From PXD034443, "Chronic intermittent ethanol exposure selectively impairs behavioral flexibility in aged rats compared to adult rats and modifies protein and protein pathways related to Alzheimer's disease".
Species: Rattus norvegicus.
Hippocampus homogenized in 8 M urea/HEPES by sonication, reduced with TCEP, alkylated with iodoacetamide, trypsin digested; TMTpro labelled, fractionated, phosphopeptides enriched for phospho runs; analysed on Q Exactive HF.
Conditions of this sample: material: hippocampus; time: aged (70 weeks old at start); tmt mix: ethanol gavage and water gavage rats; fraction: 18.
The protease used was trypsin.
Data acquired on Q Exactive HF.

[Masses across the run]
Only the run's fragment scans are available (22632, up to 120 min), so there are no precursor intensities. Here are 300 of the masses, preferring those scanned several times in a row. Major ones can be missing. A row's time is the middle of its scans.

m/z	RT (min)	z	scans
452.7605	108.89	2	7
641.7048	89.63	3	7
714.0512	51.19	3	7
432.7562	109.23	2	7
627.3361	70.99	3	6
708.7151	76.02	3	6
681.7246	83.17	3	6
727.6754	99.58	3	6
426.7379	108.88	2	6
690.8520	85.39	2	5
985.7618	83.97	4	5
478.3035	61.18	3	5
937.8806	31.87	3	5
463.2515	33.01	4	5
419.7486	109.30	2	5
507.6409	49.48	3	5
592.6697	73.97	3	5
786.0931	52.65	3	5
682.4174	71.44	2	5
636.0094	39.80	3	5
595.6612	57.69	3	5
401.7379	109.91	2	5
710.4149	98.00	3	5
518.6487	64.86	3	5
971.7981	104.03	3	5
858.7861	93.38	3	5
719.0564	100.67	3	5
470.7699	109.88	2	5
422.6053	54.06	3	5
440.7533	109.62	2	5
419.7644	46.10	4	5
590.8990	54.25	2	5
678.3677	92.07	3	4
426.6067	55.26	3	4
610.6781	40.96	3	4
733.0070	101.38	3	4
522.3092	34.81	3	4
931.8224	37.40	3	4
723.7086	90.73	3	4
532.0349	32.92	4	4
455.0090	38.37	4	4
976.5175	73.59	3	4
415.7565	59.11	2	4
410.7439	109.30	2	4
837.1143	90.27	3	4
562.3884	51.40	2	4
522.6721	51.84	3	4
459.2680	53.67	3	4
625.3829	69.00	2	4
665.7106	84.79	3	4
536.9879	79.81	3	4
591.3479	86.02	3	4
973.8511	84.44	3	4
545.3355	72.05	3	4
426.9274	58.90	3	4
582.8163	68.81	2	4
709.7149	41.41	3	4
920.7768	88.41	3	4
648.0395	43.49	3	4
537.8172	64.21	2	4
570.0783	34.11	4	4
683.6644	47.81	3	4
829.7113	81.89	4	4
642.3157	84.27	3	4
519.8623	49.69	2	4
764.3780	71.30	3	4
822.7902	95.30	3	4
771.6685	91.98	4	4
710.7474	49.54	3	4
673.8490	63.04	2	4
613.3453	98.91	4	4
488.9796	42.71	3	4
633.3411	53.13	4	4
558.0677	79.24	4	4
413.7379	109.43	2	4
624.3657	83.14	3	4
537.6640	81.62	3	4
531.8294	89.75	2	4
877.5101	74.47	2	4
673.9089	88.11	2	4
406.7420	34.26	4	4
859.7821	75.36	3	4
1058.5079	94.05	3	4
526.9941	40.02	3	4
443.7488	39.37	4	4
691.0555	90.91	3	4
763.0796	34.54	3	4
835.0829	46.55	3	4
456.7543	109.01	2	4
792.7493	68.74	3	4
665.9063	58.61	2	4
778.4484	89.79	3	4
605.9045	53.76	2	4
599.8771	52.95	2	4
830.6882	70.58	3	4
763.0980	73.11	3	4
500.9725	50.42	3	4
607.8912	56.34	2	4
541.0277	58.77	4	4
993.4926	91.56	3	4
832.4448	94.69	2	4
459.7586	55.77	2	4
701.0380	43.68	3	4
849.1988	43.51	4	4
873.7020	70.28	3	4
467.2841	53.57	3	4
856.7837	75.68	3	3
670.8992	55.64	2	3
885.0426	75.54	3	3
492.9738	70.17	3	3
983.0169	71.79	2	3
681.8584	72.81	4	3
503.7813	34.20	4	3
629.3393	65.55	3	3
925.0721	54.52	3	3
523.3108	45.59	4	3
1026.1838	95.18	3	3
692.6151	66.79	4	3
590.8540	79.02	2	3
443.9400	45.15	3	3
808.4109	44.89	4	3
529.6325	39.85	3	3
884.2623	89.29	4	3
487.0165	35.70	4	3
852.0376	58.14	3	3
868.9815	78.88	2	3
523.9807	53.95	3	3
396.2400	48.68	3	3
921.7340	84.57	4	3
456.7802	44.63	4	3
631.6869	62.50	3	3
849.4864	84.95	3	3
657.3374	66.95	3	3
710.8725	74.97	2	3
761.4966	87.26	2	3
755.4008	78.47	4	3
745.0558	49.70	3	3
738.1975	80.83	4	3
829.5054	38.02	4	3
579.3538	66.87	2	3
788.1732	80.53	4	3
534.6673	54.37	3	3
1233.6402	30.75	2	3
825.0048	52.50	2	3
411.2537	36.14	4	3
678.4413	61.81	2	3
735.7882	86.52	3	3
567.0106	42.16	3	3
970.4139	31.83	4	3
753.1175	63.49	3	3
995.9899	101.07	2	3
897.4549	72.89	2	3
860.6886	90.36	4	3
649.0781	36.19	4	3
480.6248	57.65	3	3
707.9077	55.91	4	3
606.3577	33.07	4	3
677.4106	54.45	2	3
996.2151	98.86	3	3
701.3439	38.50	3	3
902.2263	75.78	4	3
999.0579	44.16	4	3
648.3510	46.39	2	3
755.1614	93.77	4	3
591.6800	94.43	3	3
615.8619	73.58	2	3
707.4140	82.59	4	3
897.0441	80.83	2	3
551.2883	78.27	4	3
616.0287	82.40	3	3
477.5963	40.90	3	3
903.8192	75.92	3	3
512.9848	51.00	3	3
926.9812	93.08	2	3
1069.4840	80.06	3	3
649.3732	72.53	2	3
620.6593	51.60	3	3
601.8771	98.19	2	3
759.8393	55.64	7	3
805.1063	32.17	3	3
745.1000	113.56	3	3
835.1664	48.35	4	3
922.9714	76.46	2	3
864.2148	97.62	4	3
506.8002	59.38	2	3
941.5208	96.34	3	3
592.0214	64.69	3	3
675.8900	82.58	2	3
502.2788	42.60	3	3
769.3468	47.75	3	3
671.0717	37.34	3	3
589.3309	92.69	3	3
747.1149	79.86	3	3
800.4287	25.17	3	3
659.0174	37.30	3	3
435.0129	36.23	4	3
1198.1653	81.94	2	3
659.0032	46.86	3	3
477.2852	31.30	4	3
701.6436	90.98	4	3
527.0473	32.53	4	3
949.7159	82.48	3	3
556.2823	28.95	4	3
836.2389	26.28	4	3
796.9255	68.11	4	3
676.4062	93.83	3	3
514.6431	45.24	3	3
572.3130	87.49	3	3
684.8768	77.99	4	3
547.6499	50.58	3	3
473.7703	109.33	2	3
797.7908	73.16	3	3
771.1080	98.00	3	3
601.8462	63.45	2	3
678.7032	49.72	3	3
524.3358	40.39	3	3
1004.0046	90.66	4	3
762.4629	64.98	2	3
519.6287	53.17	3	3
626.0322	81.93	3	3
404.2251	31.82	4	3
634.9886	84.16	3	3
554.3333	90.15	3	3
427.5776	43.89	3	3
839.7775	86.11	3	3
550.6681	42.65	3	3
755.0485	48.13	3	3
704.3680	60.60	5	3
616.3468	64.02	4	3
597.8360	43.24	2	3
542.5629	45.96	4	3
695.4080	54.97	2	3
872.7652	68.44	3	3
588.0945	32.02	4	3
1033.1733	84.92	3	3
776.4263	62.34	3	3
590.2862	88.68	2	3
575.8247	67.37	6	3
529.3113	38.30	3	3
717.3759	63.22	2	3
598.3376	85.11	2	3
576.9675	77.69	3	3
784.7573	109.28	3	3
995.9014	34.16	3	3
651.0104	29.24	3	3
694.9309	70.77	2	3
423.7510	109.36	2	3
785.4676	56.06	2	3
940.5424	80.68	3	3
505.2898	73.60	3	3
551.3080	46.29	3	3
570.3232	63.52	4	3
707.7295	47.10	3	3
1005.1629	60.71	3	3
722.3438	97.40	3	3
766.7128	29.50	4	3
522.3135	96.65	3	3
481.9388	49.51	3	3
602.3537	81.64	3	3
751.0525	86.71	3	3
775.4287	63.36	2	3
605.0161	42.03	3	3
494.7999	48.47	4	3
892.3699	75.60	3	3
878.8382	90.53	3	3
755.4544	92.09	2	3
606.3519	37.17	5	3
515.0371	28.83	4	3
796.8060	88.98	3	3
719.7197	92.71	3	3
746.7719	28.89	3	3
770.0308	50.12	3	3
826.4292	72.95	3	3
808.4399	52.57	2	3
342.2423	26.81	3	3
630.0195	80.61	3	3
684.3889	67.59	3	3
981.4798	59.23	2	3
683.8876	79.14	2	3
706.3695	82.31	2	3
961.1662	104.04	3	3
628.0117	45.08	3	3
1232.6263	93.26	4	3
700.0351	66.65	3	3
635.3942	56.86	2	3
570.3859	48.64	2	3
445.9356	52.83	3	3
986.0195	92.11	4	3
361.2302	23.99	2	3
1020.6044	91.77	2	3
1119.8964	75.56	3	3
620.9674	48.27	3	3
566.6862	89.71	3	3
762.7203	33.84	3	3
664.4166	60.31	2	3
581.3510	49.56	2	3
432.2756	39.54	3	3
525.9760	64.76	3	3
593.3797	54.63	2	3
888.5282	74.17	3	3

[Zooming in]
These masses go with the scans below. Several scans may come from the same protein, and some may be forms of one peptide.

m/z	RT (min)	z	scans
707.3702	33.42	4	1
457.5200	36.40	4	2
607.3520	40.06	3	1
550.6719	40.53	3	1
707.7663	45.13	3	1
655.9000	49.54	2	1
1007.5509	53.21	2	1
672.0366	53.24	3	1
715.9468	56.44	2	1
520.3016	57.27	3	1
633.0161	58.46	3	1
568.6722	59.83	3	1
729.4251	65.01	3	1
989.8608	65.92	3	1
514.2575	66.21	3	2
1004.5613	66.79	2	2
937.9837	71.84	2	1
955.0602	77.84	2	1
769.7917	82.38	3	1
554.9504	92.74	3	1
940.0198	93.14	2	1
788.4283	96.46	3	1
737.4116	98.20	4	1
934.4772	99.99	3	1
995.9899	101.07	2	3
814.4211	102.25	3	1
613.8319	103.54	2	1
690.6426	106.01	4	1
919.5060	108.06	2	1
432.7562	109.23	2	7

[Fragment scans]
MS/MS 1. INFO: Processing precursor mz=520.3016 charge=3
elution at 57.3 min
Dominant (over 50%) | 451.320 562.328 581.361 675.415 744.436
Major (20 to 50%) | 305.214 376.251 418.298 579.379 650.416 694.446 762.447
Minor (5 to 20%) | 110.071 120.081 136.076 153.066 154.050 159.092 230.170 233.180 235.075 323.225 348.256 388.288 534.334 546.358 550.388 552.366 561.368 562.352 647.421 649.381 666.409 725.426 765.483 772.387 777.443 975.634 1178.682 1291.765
Interpretation: (+304.21)-AWLSM(+15.99)AQK(+304.21) (very high)
From: Spectrin beta chain (LOC314251, A6HCB4)
What each peak is:
159.092  imm(W)
235.075  internal SM(+15.99)
305.214  intact tag
348.256  a1
376.251  b1
451.320  y1
534.334  a2
561.368  y2-H2O
562.328  b2
562.352  y2-NH3
579.379  y2
647.421  a3
650.416  y3
675.415  b3
744.436  b4-H2O
762.447  b4

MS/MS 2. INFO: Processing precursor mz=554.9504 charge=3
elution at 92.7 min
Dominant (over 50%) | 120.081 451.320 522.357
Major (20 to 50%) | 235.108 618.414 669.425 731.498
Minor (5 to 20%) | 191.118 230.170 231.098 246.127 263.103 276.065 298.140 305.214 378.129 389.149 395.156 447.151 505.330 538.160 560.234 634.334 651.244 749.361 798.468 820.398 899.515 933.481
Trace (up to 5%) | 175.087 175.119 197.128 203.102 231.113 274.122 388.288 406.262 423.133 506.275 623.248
Interpretation: DFDC(+57.02)IITEFAK(+304.21) (very high)
From: Leucine-rich glioma-inactivated protein 1 (Lgi1, Q8K4Y5)
What each peak is:
120.081  imm(F)
203.102  internal TE-CO
231.098  internal TE
235.108  a2
246.127  internal C(+57.02)I-CO
263.103  b2
274.122  internal C(+57.02)I
276.065  internal DC(+57.02)
305.214  intact tag
378.129  b3
389.149  internal DC(+57.02)I
423.133  internal FDC(+57.02)
451.320  y1
505.330  y2-NH3
522.357  y2
538.160  b4
623.248  a5
651.244  b5
669.425  y3
798.468  y4
899.515  y5

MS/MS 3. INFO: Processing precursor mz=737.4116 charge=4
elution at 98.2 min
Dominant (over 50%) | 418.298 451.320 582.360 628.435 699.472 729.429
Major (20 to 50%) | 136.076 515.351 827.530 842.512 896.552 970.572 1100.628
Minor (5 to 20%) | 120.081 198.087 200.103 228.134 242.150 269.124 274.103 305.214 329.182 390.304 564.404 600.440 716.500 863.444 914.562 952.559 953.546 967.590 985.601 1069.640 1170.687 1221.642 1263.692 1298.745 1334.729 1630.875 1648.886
Interpretation: (+304.21)-LPLAQSADYGTNLQTVQLFMK(+304.21) (very high)
From: Spectrin beta chain (LOC314251, A6HCB4)
What each peak is:
120.081  imm(F)
136.076  imm(Y)
200.103  internal AQ
228.134  internal NL
242.150  internal LQ
274.103  internal SAD
305.214  intact tag
329.182  internal TNL
390.304  a1
418.298  b1
451.320  y1
515.351  b2
582.360  y2
600.440  a3
628.435  b3
699.472  b4
729.429  y3
827.530  b5
842.512  y4
896.552  b6-H2O
914.562  b6
953.546  y5-NH3
967.590  b7-H2O
970.572  y5
985.601  b7
1069.640  y6
1100.628  b8
1170.687  y7
1263.692  b9
1298.745  y8
1630.875  b13-H2O
1648.886  b13

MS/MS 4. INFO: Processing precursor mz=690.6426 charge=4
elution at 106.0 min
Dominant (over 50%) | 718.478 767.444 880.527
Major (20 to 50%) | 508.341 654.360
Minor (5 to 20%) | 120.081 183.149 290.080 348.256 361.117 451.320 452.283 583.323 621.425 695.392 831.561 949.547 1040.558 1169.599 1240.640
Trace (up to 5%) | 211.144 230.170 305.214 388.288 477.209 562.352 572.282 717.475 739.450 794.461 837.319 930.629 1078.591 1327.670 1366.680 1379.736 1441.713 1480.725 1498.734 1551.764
Interpretation: (+304.21)-FMALIC(+57.02)EASGGGAFLVLPLGK(+304.21) (very high)
From: Coronin-1A (Coro1a, Q91ZN1)
What each peak is:
120.081  imm(F)
183.149  internal LP-CO
211.144  internal LP
290.080  internal C(+57.02)E
305.214  intact tag
361.117  internal C(+57.02)EA
451.320  y1
452.283  b1
508.341  y2
583.323  b2
621.425  y3
654.360  b3
718.478  y4
739.450  a4
767.444  b4
831.561  y5
880.527  b5
930.629  y6
1040.558  b6
1169.599  b7
1240.640  b8
1327.670  b9
1366.680  b10-H2O
1441.713  b11
1480.725  b12-H2O
1498.734  b12
1551.764  b13-H2O

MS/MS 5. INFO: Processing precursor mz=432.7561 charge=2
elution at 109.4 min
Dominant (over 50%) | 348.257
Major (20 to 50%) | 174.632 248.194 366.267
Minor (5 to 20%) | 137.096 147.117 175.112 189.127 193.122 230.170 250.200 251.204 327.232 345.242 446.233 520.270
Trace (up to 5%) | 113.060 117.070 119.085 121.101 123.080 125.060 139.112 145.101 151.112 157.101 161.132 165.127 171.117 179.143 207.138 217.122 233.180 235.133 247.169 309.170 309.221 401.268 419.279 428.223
Interpretation: no peptide assigned

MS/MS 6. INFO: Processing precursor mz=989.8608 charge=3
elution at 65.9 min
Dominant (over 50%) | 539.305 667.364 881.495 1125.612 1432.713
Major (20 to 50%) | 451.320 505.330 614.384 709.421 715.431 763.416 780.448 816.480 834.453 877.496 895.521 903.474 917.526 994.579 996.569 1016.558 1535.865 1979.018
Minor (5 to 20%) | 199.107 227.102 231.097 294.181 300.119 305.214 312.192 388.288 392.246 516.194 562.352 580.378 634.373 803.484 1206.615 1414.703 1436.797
Interpretation: TESVFK(+304.21)EPTLVPESSDTTTYK(+304.21) (very high)
From: NADH dehydrogenase [ubiquinone] flavoprotein 3, mitochondrial (Ndufv3, Q6PCU8)
What each peak is:
199.107  internal PT
227.102  internal EP
231.097  b2
294.181  internal PTL-H2O
300.119  b3-H2O
305.214  intact tag
312.192  internal PTL
451.320  y1
516.194  internal PESSD
562.352  internal K(+304.21)E
580.378  internal FK(+304.21)
614.384  y2
709.421  internal FK(+304.21)E
715.431  y3
816.480  y4
917.526  y5
996.569  b6
1125.612  b7
1206.615  y8
1414.703  y10-H2O
1432.713  y10
1436.797  b10
1535.865  b11

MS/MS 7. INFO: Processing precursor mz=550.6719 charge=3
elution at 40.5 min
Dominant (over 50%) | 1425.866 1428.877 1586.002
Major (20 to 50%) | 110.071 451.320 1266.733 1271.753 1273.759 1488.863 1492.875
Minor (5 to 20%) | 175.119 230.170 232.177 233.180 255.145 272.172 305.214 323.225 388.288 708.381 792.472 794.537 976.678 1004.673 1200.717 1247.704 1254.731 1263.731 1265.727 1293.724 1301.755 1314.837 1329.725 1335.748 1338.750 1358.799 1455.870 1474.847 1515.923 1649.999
Interpretation: (+304.21)-GK(+304.21)PLM(+15.99)LNPR (high)
From: Malic enzyme (Me2, A0A0G2K502)
What each peak is:
175.119  y1
255.145  y2-NH3
272.172  y2
305.214  intact tag
792.472  y7-CH4SO
794.537  b2
976.678  a4
1004.673  b4
1271.753  y8-NH3
1314.837  b7-CH4SO
1649.999  parent

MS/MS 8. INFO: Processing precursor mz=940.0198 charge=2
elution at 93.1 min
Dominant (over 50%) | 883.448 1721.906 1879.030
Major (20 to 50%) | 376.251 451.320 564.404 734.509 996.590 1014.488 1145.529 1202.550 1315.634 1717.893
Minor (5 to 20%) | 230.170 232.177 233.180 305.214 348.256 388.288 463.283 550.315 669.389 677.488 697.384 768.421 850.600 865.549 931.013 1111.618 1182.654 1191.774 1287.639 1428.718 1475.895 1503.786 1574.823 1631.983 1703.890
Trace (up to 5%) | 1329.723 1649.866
Interpretation: (+304.21)-ASSFADMMGILK(+304.21) (very high)
From: Mitochondrial fission regulator 1-like (Mtfr1l, Q5XII9)
What each peak is:
305.214  intact tag
348.256  a1
376.251  b1
451.320  y1
463.283  b2
550.315  b3
564.404  y2
669.389  a4
677.488  y3
697.384  b4
734.509  y4
768.421  b5
865.549  y5
883.448  b6
931.013  parent-H2O++
996.590  y6
1014.488  b7
1111.618  y7
1145.529  b8
1182.654  y8
1202.550  b9
1287.639  a10
1315.634  b10
1329.723  y9
1428.718  b11
1503.786  y11
1879.030  parent

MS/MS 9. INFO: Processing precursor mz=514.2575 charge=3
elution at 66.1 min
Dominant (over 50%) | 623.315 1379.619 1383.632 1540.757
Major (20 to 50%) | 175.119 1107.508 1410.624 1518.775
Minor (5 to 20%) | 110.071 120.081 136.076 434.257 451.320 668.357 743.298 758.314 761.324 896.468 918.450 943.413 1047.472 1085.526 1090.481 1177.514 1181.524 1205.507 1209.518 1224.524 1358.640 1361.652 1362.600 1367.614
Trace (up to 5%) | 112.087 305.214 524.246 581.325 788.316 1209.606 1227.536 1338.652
Interpretation: (+304.21)-EFSIDVGYER, carrying a sodium ion in place of a proton (+21.982 Da) at an undetermined site (high)
From: Actin-related protein 3 (Actr3, Q4V7C7)
What each peak is:
112.087  imm(R-NH3)
120.081  imm(F)
136.076  imm(Y)
175.119  y1
305.214  intact tag
434.257  b1
524.246  y4
581.325  b2
623.315  y5
668.357  b3
743.298  y6-NH3
918.450  b5
943.413  y8-NH3
1090.481  y9-NH3
1107.508  y9
1540.757  parent

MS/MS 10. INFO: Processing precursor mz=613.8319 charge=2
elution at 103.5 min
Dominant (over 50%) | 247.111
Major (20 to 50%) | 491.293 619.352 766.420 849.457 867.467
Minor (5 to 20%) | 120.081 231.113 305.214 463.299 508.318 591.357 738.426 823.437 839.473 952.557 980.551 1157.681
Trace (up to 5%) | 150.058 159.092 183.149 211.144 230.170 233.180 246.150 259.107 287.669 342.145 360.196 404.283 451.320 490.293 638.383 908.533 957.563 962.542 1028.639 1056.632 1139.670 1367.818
Interpretation: (+304.21)-WQFTLPM (very high)
From: Pre-mRNA-processing-splicing factor 8 (Prpf8, G3V6H2)
What each peak is:
120.081  imm(F)
150.058  y1
159.092  imm(W)
183.149  internal LP-CO
211.144  internal LP
247.111  y2
305.214  intact tag
360.196  y3
463.299  a1
491.293  b1
591.357  a2
619.352  b2
738.426  a3
766.420  b3
839.473  a4
849.457  b4-H2O
867.467  b4
952.557  a5
962.542  b5-H2O
980.551  b5

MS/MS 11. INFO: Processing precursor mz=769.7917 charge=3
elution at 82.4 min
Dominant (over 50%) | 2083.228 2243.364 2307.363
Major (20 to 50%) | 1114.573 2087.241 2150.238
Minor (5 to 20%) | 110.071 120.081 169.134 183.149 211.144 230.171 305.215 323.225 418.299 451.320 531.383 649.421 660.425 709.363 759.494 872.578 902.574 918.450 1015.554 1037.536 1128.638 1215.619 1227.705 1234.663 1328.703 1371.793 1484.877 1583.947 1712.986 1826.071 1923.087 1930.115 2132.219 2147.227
Interpretation: (+304.21)-LLEVLSGEM(+15.99)LPRPTK(+304.21) (high)
From: Spectrin beta chain (LOC314251, A6HCB4)
What each peak is:
305.215  intact tag
418.299  b1
451.320  y1
531.383  b2
649.421  y3
660.425  b3
759.494  b4
872.578  b5
902.574  y5
1371.793  y10-CH4SO
1484.877  y11-CH4SO
1583.947  y12-CH4SO
1712.986  y13-CH4SO
1826.071  y14-CH4SO
2307.363  parent

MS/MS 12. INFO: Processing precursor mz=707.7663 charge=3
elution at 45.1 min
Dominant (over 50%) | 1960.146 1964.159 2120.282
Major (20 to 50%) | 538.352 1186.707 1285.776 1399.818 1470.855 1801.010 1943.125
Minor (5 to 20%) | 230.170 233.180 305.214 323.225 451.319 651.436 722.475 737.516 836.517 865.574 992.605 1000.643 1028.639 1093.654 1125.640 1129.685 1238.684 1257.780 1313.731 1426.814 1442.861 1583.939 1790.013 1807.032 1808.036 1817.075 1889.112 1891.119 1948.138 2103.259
Interpretation: (+304.21)-K(+304.21)QYTGVNAISK(+304.21) (very high)
From: Actin-related protein 3 (Actr3, Q4V7C7)
What each peak is:
305.214  intact tag
451.319  y1
538.352  y2
651.436  y3
722.475  y4
737.516  b1
836.517  y5
865.574  b2
992.605  y7
1000.643  a3
1028.639  b3
1093.654  y8
1129.685  b4
1186.707  b5
1257.780  a6
1285.776  b6
1399.818  b7
1442.861  a8
1470.855  b8
1583.939  b9

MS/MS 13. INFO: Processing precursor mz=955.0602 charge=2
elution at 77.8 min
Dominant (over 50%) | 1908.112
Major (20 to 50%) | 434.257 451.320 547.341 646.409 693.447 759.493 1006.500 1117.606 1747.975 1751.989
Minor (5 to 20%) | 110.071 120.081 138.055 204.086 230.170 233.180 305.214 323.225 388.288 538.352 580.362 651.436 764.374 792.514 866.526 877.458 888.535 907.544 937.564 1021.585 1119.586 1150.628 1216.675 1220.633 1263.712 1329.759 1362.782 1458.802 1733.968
Interpretation: (+304.21)-EIVLENDVLEK(+304.21) (very high)
From: E3 ubiquitin-protein ligase listerin (Ltn1, F1M9Q3)
What each peak is:
305.214  intact tag
434.257  b1
451.320  y1
547.341  b2
580.362  y2
646.409  b3
693.447  y3
759.493  b4
792.514  y4
888.535  b5
907.544  y5
1021.585  y6
1117.606  b7
1150.628  y7
1216.675  b8
1263.712  y8
1329.759  b9
1362.782  y9
1458.802  b10

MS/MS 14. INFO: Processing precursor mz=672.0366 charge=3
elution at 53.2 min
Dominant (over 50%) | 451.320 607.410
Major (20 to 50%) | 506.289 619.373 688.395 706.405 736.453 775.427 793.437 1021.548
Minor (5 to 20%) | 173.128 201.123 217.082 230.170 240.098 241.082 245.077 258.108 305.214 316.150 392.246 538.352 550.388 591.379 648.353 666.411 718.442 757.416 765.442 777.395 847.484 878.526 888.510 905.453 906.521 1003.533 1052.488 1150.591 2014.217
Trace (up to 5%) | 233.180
Interpretation: (+304.21)-SNLSSLDEQEGVK(+304.21) (very high)
From: gamma-glutamylcyclotransferase (Ggct, D3ZPV8)
What each peak is:
173.128  internal LS-CO
201.123  internal LS
217.082  internal DE-CO
240.098  internal EQ-H2O
245.077  internal DE
258.108  internal EQ
305.214  intact tag
316.150  internal SLD
392.246  b1
451.320  y1
506.289  b2
550.388  y2
591.379  a3
607.410  y3
619.373  b3
688.395  b4-H2O
706.405  b4
718.442  y4-H2O
736.453  y4
765.442  a5
775.427  b5-H2O
793.437  b5
847.484  y5-NH3
878.526  a6
888.510  b6-H2O
906.521  b6
1003.533  b7-H2O
1021.548  b7
1150.591  b8
Likely also present: (+304.21)-EVDEQM(+15.99)LSVQSK(+304.21), 3+, precursor 673.03. Ions: y2 538.352, b3 648.353, y3 666.411, b4 777.395, b5 905.453, b6 1052.488

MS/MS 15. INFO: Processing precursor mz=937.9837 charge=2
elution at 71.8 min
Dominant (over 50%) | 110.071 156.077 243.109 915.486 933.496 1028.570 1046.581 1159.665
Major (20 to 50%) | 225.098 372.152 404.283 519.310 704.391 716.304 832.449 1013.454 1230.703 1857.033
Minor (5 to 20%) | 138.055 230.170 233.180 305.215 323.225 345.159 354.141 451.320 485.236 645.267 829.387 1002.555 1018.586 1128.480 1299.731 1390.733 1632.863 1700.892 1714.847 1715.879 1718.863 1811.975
Interpretation: (+304.21)-VDGQQTIIAC(+57.02)IESH (very high)
From: F-actin-capping protein subunit alpha-2 (Capza2, Q3T1K5)
What each peak is:
110.071  imm(H)
156.077  y1
225.098  y2-H2O
243.109  y2
305.215  intact tag
345.159  internal IAC(+57.02)
354.141  y3-H2O
372.152  y3
404.283  b1
485.236  y4
519.310  b2
645.267  y5
704.391  b4
716.304  y6
829.387  y7
832.449  b5
915.486  b6-H2O
933.496  b6
1018.586  a7
1028.570  b7-H2O
1046.581  b7
1159.665  b8
1230.703  b9
1390.733  b10
1632.863  b12

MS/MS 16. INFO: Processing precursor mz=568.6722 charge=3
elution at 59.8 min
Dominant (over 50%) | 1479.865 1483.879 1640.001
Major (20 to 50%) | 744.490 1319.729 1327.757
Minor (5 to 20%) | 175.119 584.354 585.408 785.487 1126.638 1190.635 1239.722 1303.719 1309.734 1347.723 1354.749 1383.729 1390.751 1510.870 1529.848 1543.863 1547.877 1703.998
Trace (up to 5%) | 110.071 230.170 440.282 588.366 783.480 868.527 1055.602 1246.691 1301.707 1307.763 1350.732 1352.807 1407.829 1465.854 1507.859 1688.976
Interpretation: unassigned

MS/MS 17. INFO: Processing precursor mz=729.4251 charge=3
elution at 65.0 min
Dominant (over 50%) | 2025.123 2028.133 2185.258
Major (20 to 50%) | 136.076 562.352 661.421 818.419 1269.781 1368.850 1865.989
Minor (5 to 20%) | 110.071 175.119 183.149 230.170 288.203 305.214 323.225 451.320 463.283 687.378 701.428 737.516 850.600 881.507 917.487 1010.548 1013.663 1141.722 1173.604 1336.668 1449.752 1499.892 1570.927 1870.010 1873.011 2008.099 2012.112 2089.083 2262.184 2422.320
Interpretation: (+304.21)-K(+304.21)LYQQVMAQAELR (very high)
From: Spectrin beta chain (LOC314251, A6HCB4)
What each peak is:
136.076  imm(Y)
175.119  y1
288.203  y2
305.214  intact tag
687.378  y6
737.516  b1
818.419  y7
850.600  b2
917.487  y8
1013.663  b3
1141.722  b4
1173.604  y10
1269.781  b5
1336.668  y11
1368.850  b6
1449.752  y12
1499.892  b7
1570.927  b8

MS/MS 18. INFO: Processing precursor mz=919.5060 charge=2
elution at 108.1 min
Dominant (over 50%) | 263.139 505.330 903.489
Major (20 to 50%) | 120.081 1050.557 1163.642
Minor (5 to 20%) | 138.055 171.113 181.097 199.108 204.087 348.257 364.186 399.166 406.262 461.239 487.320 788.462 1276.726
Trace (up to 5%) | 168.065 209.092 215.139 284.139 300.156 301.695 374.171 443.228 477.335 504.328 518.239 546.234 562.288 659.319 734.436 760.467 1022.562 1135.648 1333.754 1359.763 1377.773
Interpretation: (+304.21)-TVPWDFLLTPTPF (very high)
From: Transmembrane protein 132B (Tmem132b, A0A0G2K3D9)
What each peak is:
120.081  imm(F)
171.113  internal TP-CO
181.097  internal TP-H2O
199.108  internal TP
215.139  internal LT
263.139  y2
284.139  internal PW
300.156  internal TPT
364.186  y3
399.166  internal PWD
406.262  b1
443.228  y4-H2O
461.239  y4
477.335  a2
487.320  b2-H2O
505.330  b2
546.234  internal PWDF
562.288  y5
659.319  internal PWDFL
760.467  a4
788.462  b4
903.489  b5
1022.562  a6
1050.557  b6
1135.648  a7
1163.642  b7
1276.726  b8
1359.763  b9-H2O
1377.773  b9

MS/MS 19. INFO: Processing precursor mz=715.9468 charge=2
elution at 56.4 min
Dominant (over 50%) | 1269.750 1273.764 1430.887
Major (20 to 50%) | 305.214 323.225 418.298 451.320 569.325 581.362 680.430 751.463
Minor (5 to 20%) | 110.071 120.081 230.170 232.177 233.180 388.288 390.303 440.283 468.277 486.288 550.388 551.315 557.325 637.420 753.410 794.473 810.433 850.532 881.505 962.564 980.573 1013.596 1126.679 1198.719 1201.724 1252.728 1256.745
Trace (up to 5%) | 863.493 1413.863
Interpretation: (+304.21)-LYVNSVK(+304.21) (very high)
From: TIAM Rac1 associated GEF 1 (Tiam1, A0ABK0LCY7)
What each peak is:
305.214  intact tag
390.303  a1
418.298  b1
451.320  y1
550.388  y2
581.362  b2
637.420  y3
680.430  b3
751.463  y4
794.473  b4
850.532  y5
863.493  b5-H2O
881.505  b5
962.564  b6-H2O
980.573  b6
1013.596  y6
1430.887  parent

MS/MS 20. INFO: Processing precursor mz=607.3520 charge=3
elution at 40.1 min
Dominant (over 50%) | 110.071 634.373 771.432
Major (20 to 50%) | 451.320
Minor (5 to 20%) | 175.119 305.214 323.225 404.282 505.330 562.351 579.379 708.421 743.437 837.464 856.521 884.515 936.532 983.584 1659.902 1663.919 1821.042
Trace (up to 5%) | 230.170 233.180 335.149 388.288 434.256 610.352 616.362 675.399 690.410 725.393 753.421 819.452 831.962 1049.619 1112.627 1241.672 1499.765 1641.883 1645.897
Interpretation: (+304.21)-VTEHIVEEQK(+304.21) (very high)
From: E3 ubiquitin-protein ligase TTC3 (Ttc3, D3ZSP7)
What each peak is:
110.071  imm(H)
305.214  intact tag
404.282  b1
451.320  y1
505.330  b2
562.351  y2-NH3
579.379  y2
616.362  b3-H2O
634.373  b3
690.410  y3-H2O
708.421  y3
743.437  a4
753.421  b4-H2O
771.432  b4
819.452  y4-H2O
837.464  y4
856.521  a5
884.515  b5
936.532  y5
983.584  b6
1049.619  y6
1112.627  b7
1241.672  b8

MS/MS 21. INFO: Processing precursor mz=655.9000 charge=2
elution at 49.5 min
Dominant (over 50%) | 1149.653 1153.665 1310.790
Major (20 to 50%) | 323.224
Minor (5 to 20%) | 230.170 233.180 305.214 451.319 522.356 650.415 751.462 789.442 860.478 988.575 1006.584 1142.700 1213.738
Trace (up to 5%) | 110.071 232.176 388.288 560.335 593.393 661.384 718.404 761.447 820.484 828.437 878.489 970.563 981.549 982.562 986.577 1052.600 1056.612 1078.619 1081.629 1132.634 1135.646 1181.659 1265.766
Interpretation: (+304.21)-PASTGAAK(+304.21) (very high)
From: Glyceraldehyde-3-phosphate dehydrogenase (Gapdh, P04797)
What each peak is:
305.214  intact tag
451.319  y1
522.356  y2
560.335  b3
593.393  y3
650.415  y4
661.384  b4
718.404  b5
751.462  y5
761.447  a6
789.442  b6
820.484  y6-H2O
860.478  b7
1310.790  parent

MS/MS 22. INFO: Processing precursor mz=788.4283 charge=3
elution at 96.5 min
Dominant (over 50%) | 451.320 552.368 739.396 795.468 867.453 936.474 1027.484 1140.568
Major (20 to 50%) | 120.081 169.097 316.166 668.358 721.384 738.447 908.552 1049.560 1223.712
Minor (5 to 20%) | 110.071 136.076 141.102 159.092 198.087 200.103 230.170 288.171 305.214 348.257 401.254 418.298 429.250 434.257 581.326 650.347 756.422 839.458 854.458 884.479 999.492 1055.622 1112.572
Interpretation: (+304.21)-EFSAQC(+57.02)IPAFLGWTK(+304.21) (very high)
From: E3 ubiquitin-protein ligase listerin (Ltn1, F1M9Q3)
What each peak is:
120.081  imm(F)
141.102  internal PA-CO
159.092  imm(W)
169.097  internal PA
200.103  internal AQ
305.214  intact tag
316.166  internal PAF
429.250  internal IPAF
434.257  b1
451.320  y1
552.368  y2
581.326  b2
650.347  b3-H2O
668.358  b3
721.384  b4-H2O
738.447  y3
739.396  b4
795.468  y4
839.458  y12-H2O++
867.453  b5
908.552  y5
999.492  a6
1027.484  b6
1055.622  y6
1112.572  a7
1140.568  b7
1223.712  y8

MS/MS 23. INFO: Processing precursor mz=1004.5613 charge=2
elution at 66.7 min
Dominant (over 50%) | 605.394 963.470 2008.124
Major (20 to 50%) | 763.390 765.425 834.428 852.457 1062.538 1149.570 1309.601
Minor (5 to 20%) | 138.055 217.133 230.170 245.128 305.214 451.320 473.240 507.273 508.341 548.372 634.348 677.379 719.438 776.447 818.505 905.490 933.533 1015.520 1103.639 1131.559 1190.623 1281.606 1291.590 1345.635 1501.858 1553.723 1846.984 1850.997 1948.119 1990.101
Interpretation: (+304.21)-SDGIVEGIDVNGPK(+304.21) (very high)
From: UBX domain-containing protein 7 (Ubxn7, A6IRS3)
What each peak is:
305.214  intact tag
451.320  y1
507.273  b2
548.372  y2
605.394  y3
677.379  b4
719.438  y4
776.447  b5
818.505  y5
905.490  b6
933.533  y6
1103.639  y8
1190.623  b9
1501.858  y12
2008.124  parent

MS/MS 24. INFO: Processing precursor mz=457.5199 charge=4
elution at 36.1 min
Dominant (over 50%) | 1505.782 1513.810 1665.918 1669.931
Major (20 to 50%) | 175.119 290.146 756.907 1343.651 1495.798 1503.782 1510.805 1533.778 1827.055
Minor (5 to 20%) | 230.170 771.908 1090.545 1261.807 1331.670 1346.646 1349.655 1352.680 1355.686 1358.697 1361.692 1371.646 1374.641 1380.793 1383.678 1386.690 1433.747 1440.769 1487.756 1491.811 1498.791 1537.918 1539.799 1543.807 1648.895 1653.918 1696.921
Interpretation: no peptide assigned

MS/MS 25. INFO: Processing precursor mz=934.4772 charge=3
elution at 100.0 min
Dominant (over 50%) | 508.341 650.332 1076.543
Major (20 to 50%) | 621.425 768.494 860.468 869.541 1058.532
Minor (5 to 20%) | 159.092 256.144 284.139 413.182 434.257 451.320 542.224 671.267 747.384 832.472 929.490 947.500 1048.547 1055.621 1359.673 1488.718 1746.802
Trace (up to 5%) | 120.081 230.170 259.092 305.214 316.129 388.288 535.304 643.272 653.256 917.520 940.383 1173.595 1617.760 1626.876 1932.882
Interpretation: (+304.21)-ETDPLSEPWEEEWTFLGK(+304.21) (very high)
From: Mitogen-activated protein kinase kinase kinase kinase (Map4k2, A6HZG5)
What each peak is:
120.081  imm(F)
159.092  imm(W)
256.144  internal PW-CO
259.092  internal EE
284.139  internal PW
305.214  intact tag
316.129  internal WE
413.182  internal EPW
434.257  b1
451.320  y1
508.341  y2
535.304  b2
542.224  internal EPWE
621.425  y3
650.332  b3
671.267  internal PWEEE
747.384  b4
768.494  y4
832.472  a5
860.468  b5
869.541  y5
929.490  b6-H2O
947.500  b6
1048.547  a7
1055.621  y6
1058.532  b7-H2O
1076.543  b7
1173.595  b8
1359.673  b9
1488.718  b10
1617.760  b11
1746.802  b12
1932.882  b13

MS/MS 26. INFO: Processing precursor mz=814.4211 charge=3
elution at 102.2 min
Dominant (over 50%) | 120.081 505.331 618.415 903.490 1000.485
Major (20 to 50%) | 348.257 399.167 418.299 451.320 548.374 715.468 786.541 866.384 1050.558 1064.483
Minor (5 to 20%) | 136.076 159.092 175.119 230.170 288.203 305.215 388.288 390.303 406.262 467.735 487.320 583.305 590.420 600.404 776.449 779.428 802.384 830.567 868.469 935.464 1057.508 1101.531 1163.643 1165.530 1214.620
Relative to scan 18, the neutral mass is about 603.24 Da heavier. Recurring here: that scan's b1, b2, b5, b6 and b7. Moved by the same mass: that scan's y2 to 866.384 (y7 here), y4 to 1064.483 (y9 here), y5 to 1165.530 (y10 here).
Interpretation: (+304.21)-TVPWDFLLTPTPFGNM(+15.99)ER (very high)
From: Transmembrane protein 132B (Tmem132b, A0A0G2K3D9)
What each peak is:
120.081  imm(F)
159.092  imm(W)
175.119  y1
305.215  intact tag
399.167  internal PWD
406.262  b1
487.320  b2-H2O
505.331  b2
802.384  y7-CH4SO
866.384  y7
903.490  b5
1000.485  y9-CH4SO
1050.558  b6
1064.483  y9
1101.531  y10-CH4SO
1163.643  b7
1165.530  y10
1214.620  y11-CH4SO

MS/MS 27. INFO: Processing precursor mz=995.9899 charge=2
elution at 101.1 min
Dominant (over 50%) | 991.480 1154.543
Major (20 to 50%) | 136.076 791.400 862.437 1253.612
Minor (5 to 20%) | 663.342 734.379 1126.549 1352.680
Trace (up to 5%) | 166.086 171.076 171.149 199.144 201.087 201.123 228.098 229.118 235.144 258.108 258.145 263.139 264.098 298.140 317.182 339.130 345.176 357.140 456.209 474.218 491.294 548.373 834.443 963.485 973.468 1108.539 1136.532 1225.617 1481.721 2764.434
Interpretation: (+304.21)-WGDAGAEYVVESTGVF (very high)
From: Glyceraldehyde-3-phosphate dehydrogenase (Gapdh, P04797)
What each peak is:
136.076  imm(Y)
166.086  y1
171.149  internal VV-CO
199.144  internal VV
201.087  internal AE
201.123  internal VE-CO
229.118  internal VE
235.144  internal YV-CO
258.108  internal GAE
258.145  internal TGV
263.139  internal YV
345.176  internal STGV
491.294  b1
663.342  b3
734.379  b4
791.400  b5
834.443  a6
862.437  b6
963.485  a7
973.468  b7-H2O
991.480  b7
1126.549  a8
1136.532  b8-H2O
1154.543  b8
1225.617  a9
1253.612  b9
1352.680  b10
1481.721  b11

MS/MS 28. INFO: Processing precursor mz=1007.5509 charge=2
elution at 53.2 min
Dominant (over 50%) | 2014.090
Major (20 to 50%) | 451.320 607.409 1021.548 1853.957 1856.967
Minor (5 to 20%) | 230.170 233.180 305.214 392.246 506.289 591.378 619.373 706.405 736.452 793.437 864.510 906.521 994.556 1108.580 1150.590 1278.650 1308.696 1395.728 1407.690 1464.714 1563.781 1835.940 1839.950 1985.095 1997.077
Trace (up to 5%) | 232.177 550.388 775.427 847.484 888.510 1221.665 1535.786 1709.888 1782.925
The same neutral mass as scan 14, at another charge and at about the same time. Recurring here: that scan's b5, b6, b7, b8, y1, y2, y3 and y4.
Interpretation: (+304.21)-SNLSSLDEQEGVK(+304.21) (very high)
From: gamma-glutamylcyclotransferase (Ggct, D3ZPV8)
What each peak is:
305.214  intact tag
392.246  b1
451.320  y1
506.289  b2
550.388  y2
591.378  a3
607.409  y3
619.373  b3
706.405  b4
736.452  y4
775.427  b5-H2O
793.437  b5
847.484  y5-NH3
864.510  y5
888.510  b6-H2O
906.521  b6
1021.548  b7
1108.580  y7
1150.590  b8
1221.665  y8
1278.650  b9
1308.696  y9
1395.728  y10
1407.690  b10
1464.714  b11
1535.786  a12
1563.781  b12
2014.090  parent

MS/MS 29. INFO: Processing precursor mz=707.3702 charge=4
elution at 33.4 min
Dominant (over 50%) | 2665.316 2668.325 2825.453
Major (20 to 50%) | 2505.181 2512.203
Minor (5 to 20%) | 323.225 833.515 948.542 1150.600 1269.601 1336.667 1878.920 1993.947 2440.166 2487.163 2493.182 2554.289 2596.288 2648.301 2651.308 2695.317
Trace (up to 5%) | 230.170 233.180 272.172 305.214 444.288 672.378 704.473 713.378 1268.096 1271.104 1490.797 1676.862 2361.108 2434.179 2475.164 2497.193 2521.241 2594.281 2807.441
Interpretation: (+304.21)-SSSFSEEK(+304.21)GESDDEK(+304.21)PR (high)
From: Apoptotic chromatin condensation inducer in the nucleus (Acin1, E9PST5)
What each peak is:
272.172  y2
305.214  intact tag
704.473  y3
713.378  b4
833.515  y4
948.542  y5
1150.600  y7
1336.667  y9
1490.797  b8
1676.862  b10
1878.920  b12
1993.947  b13

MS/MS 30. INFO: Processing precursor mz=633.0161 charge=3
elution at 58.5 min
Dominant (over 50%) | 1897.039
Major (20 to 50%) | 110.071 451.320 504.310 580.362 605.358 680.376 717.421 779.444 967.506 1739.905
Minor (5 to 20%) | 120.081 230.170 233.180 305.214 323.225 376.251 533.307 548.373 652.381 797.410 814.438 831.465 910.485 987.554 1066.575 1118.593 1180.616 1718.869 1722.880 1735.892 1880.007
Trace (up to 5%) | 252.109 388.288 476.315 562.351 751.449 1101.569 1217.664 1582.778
Interpretation: (+304.21)-PMFVMGVNHEK(+304.21) (very high)
From: Glyceraldehyde-3-phosphate dehydrogenase (Gapdh, P04797)
What each peak is:
110.071  imm(H)
120.081  imm(F)
252.109  internal NH
305.214  intact tag
451.320  y1
533.307  b2
562.351  y2-H2O
580.362  y2
652.381  a3
680.376  b3
717.421  y3
751.449  a4
779.444  b4
814.438  y4-NH3
831.465  y4
910.485  b5
967.506  b6
987.554  y6
1066.575  b7
1101.569  y7-NH3
1118.593  y7
1180.616  b8
1217.664  y8
1897.039  parent

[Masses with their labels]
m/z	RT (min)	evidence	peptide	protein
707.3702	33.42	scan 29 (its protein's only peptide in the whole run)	(+304.21)-SSSFSEEK(+304.21)GESDDEK(+304.21)PR	Acin1 (rests on one peptide)
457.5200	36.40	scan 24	unlabelled	-
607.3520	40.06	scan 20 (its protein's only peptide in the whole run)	(+304.21)-VTEHIVEEQK(+304.21)	Ttc3 (rests on one peptide)
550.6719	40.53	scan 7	(+304.21)-GK(+304.21)PLM(+15.99)LNPR	Me2
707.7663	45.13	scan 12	(+304.21)-K(+304.21)QYTGVNAISK(+304.21)	Actr3
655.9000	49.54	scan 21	(+304.21)-PASTGAAK(+304.21)	Gapdh
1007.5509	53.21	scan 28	(+304.21)-SNLSSLDEQEGVK(+304.21)	Ggct
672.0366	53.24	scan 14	(+304.21)-SNLSSLDEQEGVK(+304.21)	Ggct
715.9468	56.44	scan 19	(+304.21)-LYVNSVK(+304.21)	Tiam1
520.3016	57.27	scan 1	(+304.21)-AWLSM(+15.99)AQK(+304.21)	Spectrin beta chain (A6HCB4)
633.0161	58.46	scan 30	(+304.21)-PMFVMGVNHEK(+304.21)	Gapdh
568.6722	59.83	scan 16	unlabelled	-
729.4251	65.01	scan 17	(+304.21)-K(+304.21)LYQQVMAQAELR	Spectrin beta chain (A6HCB4)
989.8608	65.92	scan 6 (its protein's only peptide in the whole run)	TESVFK(+304.21)EPTLVPESSDTTTYK(+304.21)	Ndufv3 (rests on one peptide)
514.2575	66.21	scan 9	(+304.21)-EFSIDVGYER with a sodium ion in place of a proton (+21.982 Da) (unlocalised)	Actr3
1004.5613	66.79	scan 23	(+304.21)-SDGIVEGIDVNGPK(+304.21)	Ubxn7
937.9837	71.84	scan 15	(+304.21)-VDGQQTIIAC(+57.02)IESH	Capza2
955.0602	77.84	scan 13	(+304.21)-EIVLENDVLEK(+304.21)	Ltn1
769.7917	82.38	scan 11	(+304.21)-LLEVLSGEM(+15.99)LPRPTK(+304.21)	Spectrin beta chain (A6HCB4)
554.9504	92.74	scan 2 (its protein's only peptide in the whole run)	DFDC(+57.02)IITEFAK(+304.21)	Lgi1 (rests on one peptide)
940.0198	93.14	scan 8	(+304.21)-ASSFADMMGILK(+304.21)	Mtfr1l
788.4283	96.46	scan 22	(+304.21)-EFSAQC(+57.02)IPAFLGWTK(+304.21)	Ltn1
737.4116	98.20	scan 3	(+304.21)-LPLAQSADYGTNLQTVQLFMK(+304.21)	Spectrin beta chain (A6HCB4)
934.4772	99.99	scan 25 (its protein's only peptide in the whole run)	(+304.21)-ETDPLSEPWEEEWTFLGK(+304.21)	Map4k2 (rests on one peptide)
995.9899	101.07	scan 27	(+304.21)-WGDAGAEYVVESTGVF	Gapdh
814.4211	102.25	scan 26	(+304.21)-TVPWDFLLTPTPFGNM(+15.99)ER	Tmem132b
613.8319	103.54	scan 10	(+304.21)-WQFTLPM	Prpf8
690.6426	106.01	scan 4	(+304.21)-FMALIC(+57.02)EASGGGAFLVLPLGK(+304.21)	Coro1a
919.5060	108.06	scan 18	(+304.21)-TVPWDFLLTPTPF	Tmem132b
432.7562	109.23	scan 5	unlabelled	-

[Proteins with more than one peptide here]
- Scans 1, 3, 11 and 17: 4 peptides of Spectrin beta chain (LOC314251, A6HCB4). These scans cover residues 91-105, 828-840, 1075-1082 and 1508-1528 of its 2347 residues.
- Scans 9 and 12: 2 peptides of Actin-related protein 3 (Actr3, Q4V7C7). These scans cover residues 254-264 and 266-275 of its 418 residues.
- Scans 13 and 22: 2 peptides of E3 ubiquitin-protein ligase listerin (Ltn1, F1M9Q3). These scans cover residues 1047-1057 and 1173-1187 of its 1798 residues.
- Scans 18 and 26: 2 peptides of Transmembrane protein 132B (Tmem132b, A0A0G2K3D9). These scans cover residues 99-116 of its 1078 residues.
- Scans 21, 27 and 30: 3 peptides of Glyceraldehyde-3-phosphate dehydrogenase (Gapdh, P04797). These scans cover residues 85-100, 127-137 and 206-213 of its 333 residues.